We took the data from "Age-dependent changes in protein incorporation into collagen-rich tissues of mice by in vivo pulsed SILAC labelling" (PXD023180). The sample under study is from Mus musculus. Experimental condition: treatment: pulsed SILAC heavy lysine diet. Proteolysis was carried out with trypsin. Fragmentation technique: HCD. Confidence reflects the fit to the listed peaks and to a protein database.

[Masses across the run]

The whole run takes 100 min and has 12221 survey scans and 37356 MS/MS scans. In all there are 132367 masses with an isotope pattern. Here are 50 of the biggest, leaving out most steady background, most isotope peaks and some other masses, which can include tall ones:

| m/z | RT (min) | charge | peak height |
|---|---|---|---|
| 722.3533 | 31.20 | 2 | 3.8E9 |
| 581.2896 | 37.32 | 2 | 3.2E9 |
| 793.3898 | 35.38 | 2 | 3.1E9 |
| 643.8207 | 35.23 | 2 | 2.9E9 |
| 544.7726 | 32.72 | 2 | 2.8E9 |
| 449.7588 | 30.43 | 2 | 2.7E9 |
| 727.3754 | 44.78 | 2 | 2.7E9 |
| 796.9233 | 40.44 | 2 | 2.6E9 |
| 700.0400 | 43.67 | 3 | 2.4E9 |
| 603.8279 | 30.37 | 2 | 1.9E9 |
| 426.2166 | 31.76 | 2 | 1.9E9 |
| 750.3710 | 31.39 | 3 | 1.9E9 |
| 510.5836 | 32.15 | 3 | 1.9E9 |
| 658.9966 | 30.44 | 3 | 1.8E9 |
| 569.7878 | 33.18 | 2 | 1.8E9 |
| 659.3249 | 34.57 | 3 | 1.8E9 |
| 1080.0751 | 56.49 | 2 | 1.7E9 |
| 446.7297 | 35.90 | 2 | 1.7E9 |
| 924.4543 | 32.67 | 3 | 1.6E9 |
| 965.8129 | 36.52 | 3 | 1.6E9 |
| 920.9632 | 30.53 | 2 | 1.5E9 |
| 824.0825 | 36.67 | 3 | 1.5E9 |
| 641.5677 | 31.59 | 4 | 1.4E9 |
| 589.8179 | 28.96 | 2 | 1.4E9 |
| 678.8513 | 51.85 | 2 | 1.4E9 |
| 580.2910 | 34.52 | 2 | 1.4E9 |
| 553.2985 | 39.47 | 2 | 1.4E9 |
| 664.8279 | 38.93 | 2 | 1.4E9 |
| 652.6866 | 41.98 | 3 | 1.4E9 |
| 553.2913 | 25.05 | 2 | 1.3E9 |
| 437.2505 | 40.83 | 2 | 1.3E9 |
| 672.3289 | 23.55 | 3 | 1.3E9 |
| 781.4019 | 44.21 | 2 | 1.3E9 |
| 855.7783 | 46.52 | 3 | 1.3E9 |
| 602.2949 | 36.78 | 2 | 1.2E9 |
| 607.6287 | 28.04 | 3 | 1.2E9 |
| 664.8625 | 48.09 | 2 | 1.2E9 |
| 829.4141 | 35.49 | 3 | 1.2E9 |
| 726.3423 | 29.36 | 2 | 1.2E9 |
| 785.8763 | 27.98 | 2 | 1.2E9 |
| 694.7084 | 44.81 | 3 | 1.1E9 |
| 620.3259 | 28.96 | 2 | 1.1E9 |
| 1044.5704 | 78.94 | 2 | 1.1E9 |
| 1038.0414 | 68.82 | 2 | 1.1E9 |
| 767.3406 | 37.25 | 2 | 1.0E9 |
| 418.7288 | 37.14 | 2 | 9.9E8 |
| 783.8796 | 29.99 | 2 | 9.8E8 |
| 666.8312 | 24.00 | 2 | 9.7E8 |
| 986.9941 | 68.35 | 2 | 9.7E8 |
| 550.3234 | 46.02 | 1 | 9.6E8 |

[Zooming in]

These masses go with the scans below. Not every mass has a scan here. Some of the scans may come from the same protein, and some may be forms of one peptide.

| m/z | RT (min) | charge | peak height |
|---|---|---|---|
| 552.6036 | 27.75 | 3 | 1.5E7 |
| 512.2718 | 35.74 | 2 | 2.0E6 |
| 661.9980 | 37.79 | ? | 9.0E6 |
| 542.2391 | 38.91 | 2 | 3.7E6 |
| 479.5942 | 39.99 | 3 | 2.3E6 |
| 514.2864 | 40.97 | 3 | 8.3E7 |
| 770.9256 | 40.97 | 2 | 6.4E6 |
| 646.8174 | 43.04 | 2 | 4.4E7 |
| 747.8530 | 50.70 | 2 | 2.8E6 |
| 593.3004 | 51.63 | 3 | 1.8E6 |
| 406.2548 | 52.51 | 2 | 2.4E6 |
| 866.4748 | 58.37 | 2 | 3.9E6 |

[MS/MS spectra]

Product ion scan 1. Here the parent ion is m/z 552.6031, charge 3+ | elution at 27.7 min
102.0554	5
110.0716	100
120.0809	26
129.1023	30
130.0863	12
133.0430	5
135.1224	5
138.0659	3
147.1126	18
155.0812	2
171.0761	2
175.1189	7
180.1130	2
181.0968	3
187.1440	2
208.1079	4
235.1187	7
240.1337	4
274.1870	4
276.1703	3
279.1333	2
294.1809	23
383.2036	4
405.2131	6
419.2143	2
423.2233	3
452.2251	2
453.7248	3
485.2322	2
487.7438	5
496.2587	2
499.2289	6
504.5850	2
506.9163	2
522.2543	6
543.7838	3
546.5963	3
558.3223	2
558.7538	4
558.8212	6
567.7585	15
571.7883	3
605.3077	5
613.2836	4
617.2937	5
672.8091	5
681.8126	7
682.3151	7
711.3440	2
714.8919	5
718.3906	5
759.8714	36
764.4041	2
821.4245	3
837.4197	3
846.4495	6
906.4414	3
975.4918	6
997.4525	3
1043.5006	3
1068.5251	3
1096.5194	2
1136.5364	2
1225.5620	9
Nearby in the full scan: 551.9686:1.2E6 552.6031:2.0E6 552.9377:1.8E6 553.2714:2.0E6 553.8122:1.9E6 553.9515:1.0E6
Sequence: HPERPGASAAC[+57.0215]VEFK
Match confidence: high, 99%
Peaks accounted for:
ion	m/z
y1+ +K	147.1126
y2+ +F	294.1809
y3+ +E	423.2233
y11+	1136.5364
y13++ +ER	711.3440
y14++ +P	759.8714
y14+++	506.9163
b2+ +HP	235.1187
b9++	452.2251
b10++ +A	487.7438
b11++ +C[+57.0215]	567.7585
b12++ +V	617.2937
b13++ +E	681.8126
y1-H2O+	129.1023
y1-NH3+	130.0863
y2-H2O+	276.1703
y3-H2O+	405.2131
b11-H2O++	558.7538
b13-H2O++	672.8091
precursor-H2O+++	546.5963
int. PG	155.0812
int. PER	383.2036
imm(E)	102.0554
imm(H)	110.0716
imm(F)	120.0809
imm(C(cam))	133.0430
b13++ isotope	682.3151

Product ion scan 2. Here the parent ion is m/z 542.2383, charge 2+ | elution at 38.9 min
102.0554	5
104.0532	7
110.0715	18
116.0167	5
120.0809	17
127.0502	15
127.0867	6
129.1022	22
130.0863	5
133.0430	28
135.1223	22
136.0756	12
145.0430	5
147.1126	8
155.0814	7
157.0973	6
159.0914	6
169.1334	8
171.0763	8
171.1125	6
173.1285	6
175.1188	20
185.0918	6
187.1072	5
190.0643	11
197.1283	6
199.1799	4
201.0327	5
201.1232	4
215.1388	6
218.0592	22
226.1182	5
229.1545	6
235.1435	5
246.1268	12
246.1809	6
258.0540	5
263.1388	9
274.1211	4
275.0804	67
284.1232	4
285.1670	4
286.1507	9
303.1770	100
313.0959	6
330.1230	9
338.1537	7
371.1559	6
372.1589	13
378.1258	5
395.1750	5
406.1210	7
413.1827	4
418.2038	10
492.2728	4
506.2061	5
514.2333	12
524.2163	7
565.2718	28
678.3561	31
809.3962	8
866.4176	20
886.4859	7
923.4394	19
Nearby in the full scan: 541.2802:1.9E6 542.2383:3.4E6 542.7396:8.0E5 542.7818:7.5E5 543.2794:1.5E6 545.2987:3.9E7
Sequence: C[+57.0215]GGMLFDQR
Match confidence: high, 99%
Peaks accounted for:
ion	m/z
y1+ +R	175.1188
y2+ +Q	303.1770
y3+ +D	418.2038
y4+ +F	565.2718
y5+ +L	678.3561
y6+ +M	809.3962
y7+ +G	866.4176
y8+ +G	923.4394
b2+ +C[+57.0215]G	218.0592
b3+ +G	275.0804
b4+ +M	406.1210
y2-H2O+	285.1670
y2-NH3+	286.1507
a1+	133.0430
a2+	190.0643
a4+	378.1258
imm(M)	104.0532
imm(F)	120.0809

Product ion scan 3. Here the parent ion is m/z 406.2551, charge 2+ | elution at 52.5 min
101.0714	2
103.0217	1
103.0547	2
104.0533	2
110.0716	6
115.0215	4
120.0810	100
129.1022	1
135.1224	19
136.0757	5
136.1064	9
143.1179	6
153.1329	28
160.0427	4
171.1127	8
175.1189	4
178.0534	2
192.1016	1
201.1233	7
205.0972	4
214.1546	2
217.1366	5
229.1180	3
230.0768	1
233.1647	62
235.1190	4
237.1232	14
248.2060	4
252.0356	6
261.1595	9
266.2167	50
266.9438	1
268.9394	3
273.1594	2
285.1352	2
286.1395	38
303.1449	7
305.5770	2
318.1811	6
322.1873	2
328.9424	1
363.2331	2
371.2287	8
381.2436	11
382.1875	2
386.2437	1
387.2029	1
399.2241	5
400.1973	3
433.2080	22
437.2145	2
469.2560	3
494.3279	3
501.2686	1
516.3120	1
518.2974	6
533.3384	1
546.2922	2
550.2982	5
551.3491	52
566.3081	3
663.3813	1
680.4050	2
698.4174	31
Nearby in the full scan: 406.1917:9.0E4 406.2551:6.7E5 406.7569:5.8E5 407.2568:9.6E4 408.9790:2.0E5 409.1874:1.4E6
Sequence: IFGLDLK[+6.0201]
Match confidence: medium, 80%
Also possible: LFGLDIK[+6.0201] (very low, 20%)
Fragments explained for the leading candidate:
ion	m/z
y1+ +K[+6.0201]	153.1329
y2+ +L	266.2167
y3+ +D	381.2436
y4+ +L	494.3279
y5+ +G	551.3491
y6+ +F	698.4174
b2+ +IF	261.1595
b3+ +G	318.1811
b5+ +LD	546.2922
y1-H2O+	135.1224
y1-NH3+	136.1064
y2-H2O+	248.2060
y3-H2O+	363.2331
y5-H2O+	533.3384
y6-H2O+	680.4050
a2+	233.1647
a5+	518.2974
int. GL-CO	143.1179
int. GL	171.1127
int. LD-CO	201.1233
int. FG	205.0972
int. LD	229.1180
int. GLD	286.1395
int. GLDL	399.2241
int. FGLD	433.2080
imm(F)	120.0810

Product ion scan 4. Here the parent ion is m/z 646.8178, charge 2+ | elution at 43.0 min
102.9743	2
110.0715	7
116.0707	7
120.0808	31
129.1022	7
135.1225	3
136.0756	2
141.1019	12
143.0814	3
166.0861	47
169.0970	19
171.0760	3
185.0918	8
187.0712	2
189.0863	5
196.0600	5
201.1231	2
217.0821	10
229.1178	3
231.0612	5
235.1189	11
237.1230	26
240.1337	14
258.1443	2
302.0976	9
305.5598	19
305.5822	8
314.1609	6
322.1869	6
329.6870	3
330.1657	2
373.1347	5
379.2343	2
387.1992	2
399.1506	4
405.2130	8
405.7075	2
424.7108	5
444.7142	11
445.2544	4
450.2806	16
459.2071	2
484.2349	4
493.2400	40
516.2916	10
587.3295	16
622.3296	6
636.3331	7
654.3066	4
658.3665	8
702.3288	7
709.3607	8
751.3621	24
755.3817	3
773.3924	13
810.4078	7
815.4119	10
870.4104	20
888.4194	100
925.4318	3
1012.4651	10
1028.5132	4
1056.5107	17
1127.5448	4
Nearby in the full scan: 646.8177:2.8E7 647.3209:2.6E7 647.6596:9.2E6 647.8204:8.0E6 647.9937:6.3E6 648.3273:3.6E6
Sequence: HPPLAAADDPAAF
Match confidence: high, 99%
Peaks accounted for:
ion	m/z
y1+ +F	166.0861
y2+ +A	237.1230
y4+ +PA	405.2130
b2+ +HP	235.1189
b4+ +PL	445.2544
b5+ +A	516.2916
b6+ +A	587.3295
b7+ +A	658.3665
b7++	329.6870
b8+ +D	773.3924
b8++	387.1992
b9+ +D	888.4194
b9++	444.7142
b10++ +P	493.2400
b11+ +A	1056.5107
b12+ +A	1127.5448
b3-H2O+	314.1609
b8-H2O+	755.3817
b9-H2O+	870.4104
b10-H2O++	484.2349
a11+	1028.5132
int. PA-CO	141.1019
int. AA	143.0814
int. PA	169.0970
int. AD	187.0712
int. DD	231.0612
int. PAA	240.1337
int. ADD	302.0976
int. AADD	373.1347
int. PPLA	379.2343
int. ADDP	399.1506
imm(H)	110.0715
imm(F)	120.0808

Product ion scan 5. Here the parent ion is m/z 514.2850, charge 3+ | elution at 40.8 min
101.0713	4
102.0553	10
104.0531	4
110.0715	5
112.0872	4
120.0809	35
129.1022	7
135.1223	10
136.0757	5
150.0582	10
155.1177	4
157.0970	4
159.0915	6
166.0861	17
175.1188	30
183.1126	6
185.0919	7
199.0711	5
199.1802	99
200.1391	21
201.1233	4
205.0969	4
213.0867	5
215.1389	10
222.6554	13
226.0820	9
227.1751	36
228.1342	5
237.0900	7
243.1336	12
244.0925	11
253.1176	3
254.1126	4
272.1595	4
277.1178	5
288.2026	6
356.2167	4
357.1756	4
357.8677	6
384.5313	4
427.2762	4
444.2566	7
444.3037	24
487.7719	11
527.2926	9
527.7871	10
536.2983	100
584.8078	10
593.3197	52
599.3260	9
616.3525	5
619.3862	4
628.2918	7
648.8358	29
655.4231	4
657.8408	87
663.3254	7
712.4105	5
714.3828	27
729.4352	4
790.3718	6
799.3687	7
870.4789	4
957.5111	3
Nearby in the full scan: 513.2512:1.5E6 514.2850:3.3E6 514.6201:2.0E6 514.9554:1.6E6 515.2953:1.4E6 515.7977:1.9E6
Sequence: LLENPSSALGDIRR
Match confidence: high, 99%
Peaks accounted for:
ion	m/z
y1+ +R	175.1188
y3+ +IR	444.3037
y3++	222.6554
y5+ +GD	616.3525
y6+ +L	729.4352
y8++ +SA	444.2566
y9++ +S	487.7719
y10++ +P	536.2983
y11++ +N	593.3197
y12++ +E	657.8408
y13++ +L	714.3828
b2+ +LL	227.1751
b3+ +E	356.2167
y3-NH3+	427.2762
y5-NH3+	599.3260
y6-NH3+	712.4105
y8-NH3+	870.4789
y9-NH3+	957.5111
y10-H2O++	527.2926
y10-NH3++	527.7871
y11-NH3++	584.8078
y12-H2O++	648.8358
a2+	199.1802
int. PS-CO	157.0970
int. PS	185.0919
int. LE-CO	215.1389
int. EN-H2O	226.0820
int. LE	243.1336
int. EN	244.0925
int. SAL	272.1595
int. LEN	357.1756
imm(E)	102.0553
imm(R-NH3)	112.0872

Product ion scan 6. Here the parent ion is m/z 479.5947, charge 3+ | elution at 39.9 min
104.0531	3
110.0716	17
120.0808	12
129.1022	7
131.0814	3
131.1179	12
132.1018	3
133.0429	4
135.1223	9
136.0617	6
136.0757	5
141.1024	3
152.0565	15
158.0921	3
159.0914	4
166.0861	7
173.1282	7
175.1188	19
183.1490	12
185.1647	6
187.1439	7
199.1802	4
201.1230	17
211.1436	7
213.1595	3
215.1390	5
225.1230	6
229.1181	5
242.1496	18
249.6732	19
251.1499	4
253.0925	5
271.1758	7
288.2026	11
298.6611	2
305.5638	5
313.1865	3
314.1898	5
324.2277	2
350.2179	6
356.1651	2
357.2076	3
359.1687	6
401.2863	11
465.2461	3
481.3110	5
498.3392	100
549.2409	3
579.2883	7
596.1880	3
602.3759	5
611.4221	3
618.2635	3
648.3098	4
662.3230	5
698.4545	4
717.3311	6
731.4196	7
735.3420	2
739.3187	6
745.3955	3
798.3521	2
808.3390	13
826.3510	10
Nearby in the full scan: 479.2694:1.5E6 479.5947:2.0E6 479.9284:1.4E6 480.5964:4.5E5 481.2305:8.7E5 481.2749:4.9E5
Sequence: VLHDGGC[+57.0215]SLPILR
Match confidence: high, 99%
Peaks accounted for:
ion	m/z
y1+ +R	175.1188
y2+ +L	288.2026
y3+ +I	401.2863
y4+ +P	498.3392
y4++	249.6732
y5+ +L	611.4221
y6+ +S	698.4545
b2+ +VL	213.1595
b3+ +H	350.2179
b4+ +D	465.2461
b6+ +GG	579.2883
b7+ +C[+57.0215]	739.3187
b8+ +S	826.3510
y1-NH3+	158.0921
y2-NH3+	271.1758
y4-NH3+	481.3110
b8-H2O+	808.3390
a2+	185.1647
a8+	798.3521
int. SL-CO	173.1282
int. LP-CO	183.1490
int. SL	201.1230
int. LP	211.1436
int. LH	251.1499
int. HD	253.0925
int. LPI	324.2277
imm(H)	110.0716
imm(C(cam))	133.0429

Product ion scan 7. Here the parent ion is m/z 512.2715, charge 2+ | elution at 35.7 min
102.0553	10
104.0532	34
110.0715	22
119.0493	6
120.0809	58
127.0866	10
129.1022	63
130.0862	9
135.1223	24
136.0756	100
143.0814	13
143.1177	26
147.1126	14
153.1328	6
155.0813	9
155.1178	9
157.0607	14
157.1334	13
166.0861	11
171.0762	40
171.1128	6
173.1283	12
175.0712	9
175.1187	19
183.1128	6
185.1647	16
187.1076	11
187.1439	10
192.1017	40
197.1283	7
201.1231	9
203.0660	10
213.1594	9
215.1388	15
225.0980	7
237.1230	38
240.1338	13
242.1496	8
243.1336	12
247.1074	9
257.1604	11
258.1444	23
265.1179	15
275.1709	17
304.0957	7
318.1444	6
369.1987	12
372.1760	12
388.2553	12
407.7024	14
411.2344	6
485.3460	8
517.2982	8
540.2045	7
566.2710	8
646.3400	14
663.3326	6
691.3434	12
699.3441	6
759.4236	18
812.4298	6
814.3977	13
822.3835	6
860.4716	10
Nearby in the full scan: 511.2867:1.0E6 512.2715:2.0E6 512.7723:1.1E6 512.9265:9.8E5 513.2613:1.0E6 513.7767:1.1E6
Sequence: YTLEEIQK
Match confidence: high, 99%
Peaks accounted for:
ion	m/z
y1+ +K	147.1126
y2+ +Q	275.1709
y3+ +I	388.2553
y4+ +E	517.2982
y5+ +E	646.3400
y6+ +L	759.4236
y7+ +T	860.4716
b2+ +YT	265.1179
y1-H2O+	129.1022
y1-NH3+	130.0862
y2-H2O+	257.1604
y2-NH3+	258.1444
b2-H2O+	247.1074
a2+	237.1230
int. LEE	372.1760
imm(E)	102.0553
imm(Y)	136.0756

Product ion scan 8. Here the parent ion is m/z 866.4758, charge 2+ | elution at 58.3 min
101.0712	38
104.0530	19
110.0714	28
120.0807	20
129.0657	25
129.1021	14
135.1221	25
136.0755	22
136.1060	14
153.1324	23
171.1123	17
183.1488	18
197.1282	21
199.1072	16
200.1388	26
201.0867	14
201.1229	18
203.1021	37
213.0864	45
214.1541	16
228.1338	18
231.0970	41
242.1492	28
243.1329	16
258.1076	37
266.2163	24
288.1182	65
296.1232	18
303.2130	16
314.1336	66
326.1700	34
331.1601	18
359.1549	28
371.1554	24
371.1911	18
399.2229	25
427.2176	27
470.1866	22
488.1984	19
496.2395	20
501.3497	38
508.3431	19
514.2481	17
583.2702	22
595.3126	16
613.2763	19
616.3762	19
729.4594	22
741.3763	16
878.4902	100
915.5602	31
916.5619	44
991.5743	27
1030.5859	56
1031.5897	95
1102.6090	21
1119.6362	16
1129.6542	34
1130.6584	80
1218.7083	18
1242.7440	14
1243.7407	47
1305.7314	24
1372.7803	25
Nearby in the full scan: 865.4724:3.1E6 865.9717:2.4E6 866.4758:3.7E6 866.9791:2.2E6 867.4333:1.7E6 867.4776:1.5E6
Sequence: TPDLSVQLPSADLELK[+6.0201]
Match confidence: high, 99%
Peaks accounted for:
ion	m/z
y1+ +K[+6.0201]	153.1324
y2+ +L	266.2163
y4+ +LE	508.3431
y8+	878.4902
y9+ +L	991.5743
y10+ +Q	1119.6362
y11+ +V	1218.7083
y12+ +S	1305.7314
b2+ +TP	199.1072
b3+ +D	314.1336
b4+ +L	427.2176
b5+ +S	514.2481
b7+ +VQ	741.3763
y1-H2O+	135.1221
y1-NH3+	136.1060
y10-NH3+	1102.6090
b3-H2O+	296.1232
b5-H2O+	496.2395
b6-H2O+	595.3126
a2+	171.1123
a4+	399.2229
int. PDL	326.1700
int. PSAD	371.1554
imm(Q)	101.0712

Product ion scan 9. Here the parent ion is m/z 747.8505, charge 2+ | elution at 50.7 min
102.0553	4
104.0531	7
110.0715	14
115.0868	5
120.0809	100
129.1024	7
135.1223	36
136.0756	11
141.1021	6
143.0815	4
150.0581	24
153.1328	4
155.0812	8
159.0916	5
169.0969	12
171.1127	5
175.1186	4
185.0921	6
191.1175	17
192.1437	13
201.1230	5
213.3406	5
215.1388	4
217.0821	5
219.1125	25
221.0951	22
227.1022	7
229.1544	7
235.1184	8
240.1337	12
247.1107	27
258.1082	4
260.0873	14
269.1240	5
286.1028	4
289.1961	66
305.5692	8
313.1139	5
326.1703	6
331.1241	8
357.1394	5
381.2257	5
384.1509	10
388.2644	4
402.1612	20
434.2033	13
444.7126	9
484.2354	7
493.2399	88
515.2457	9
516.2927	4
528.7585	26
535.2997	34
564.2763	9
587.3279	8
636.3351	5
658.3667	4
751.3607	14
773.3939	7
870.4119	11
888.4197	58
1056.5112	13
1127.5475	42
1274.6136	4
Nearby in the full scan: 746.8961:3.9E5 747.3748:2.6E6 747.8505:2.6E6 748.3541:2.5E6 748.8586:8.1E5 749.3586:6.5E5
Relative to scan 4, this peptide measures about 202.07 Da heavier. The peaks in common include scan 4's b6+, b7+, b8+, b9+, b9++, b10++, b11+ and b12+.
Sequence: HPPLAAADDPAAFAM
Match confidence: fairly high, 90%
Peaks accounted for:
ion	m/z
y1+ +M	150.0581
y2+ +A	221.0951
b2+ +HP	235.1184
b5+ +PLA	516.2927
b6+ +A	587.3279
b7+ +A	658.3667
b8+ +D	773.3939
b9+ +D	888.4197
b9++	444.7126
b10++ +P	493.2399
b11+ +A	1056.5112
b11++	528.7585
b12+ +A	1127.5475
b12++	564.2763
b13+ +F	1274.6136
b9-H2O+	870.4119
b10-H2O++	484.2354
int. AA-CO	115.0868
int. PA-CO	141.1021
int. AA	143.0815
int. PA	169.0969
int. AF-CO	191.1175
int. AF	219.1125
int. PAA	240.1337
int. AAD	258.1082
imm(M)	104.0531
imm(H)	110.0715
imm(F)	120.0809

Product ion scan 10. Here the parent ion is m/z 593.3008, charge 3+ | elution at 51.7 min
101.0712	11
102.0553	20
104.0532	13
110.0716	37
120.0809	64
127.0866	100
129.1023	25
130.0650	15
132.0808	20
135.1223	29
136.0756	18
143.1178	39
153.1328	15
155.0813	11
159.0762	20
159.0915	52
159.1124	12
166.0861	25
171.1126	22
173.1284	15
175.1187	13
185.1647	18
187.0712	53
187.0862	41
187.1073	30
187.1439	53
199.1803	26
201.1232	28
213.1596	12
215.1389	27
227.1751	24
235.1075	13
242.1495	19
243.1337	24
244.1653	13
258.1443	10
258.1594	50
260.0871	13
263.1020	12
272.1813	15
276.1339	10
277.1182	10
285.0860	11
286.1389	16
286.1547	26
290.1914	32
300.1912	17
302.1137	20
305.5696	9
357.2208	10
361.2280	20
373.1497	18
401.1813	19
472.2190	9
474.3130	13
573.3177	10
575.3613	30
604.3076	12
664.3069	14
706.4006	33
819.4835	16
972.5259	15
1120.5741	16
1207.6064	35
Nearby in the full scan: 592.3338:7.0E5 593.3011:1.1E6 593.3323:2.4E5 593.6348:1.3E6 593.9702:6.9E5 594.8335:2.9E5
Sequence: VWDAVSGDELMTLAHK[+6.0201]
Match confidence: high, 99%
Peaks accounted for:
ion	m/z
y1+ +K[+6.0201]	153.1328
y2+ +H	290.1914
y3+ +A	361.2280
y4+ +L	474.3130
y5+ +T	575.3613
y6+ +M	706.4006
y7+ +L	819.4835
y10+ +GDE	1120.5741
y11+ +S	1207.6064
y11++	604.3076
b2+ +VW	286.1547
b3+ +D	401.1813
b4+ +A	472.2190
y1-H2O+	135.1223
y2-H2O+	272.1813
a2+	258.1594
int. AVS	258.1443
int. SGD	260.0871
int. DAV	286.1389
int. WDA	373.1497
imm(E)	102.0553
imm(M)	104.0532
imm(H)	110.0716
imm(W)	159.0915

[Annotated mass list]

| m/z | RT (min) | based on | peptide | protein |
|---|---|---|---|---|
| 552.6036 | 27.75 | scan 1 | HPERPGASAAC[+57.0215]VEFK | Cilp2 |
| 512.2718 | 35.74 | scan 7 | YTLEEIQK | Cyb5a |
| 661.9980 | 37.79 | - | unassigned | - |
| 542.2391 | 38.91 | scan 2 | C[+57.0215]GGMLFDQR | Cilp2 |
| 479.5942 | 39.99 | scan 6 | VLHDGGC[+57.0215]SLPILR | Ltbp4 |
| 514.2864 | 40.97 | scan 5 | LLENPSSALGDIRR | Cilp2 |
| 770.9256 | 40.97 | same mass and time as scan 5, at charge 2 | LLENPSSALGDIRR | Cilp2 |
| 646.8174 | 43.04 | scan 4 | HPPLAAADDPAAF | Cilp2 |
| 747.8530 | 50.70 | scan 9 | HPPLAAADDPAAFAM | Cilp2 |
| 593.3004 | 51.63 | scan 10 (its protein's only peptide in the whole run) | VWDAVSGDELMTLAHK[+6.0201] | Strap (rests on one peptide) |
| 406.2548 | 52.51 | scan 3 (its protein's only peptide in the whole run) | IFGLDLK[+6.0201] (I or L uncertain) | Ryr2 (or a close relative) (rests on one peptide) |
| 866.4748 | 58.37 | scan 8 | TPDLSVQLPSADLELK[+6.0201] | Ahnak2 |

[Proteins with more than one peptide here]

- Scans 1, 2, 4, 5 and 9: 5 peptides of Cartilage intermediate layer protein 2 (Cilp2, D3Z7H8). These scans cover residues 986-1009, 1040-1054 and 1123-1136 of its 1162 residues.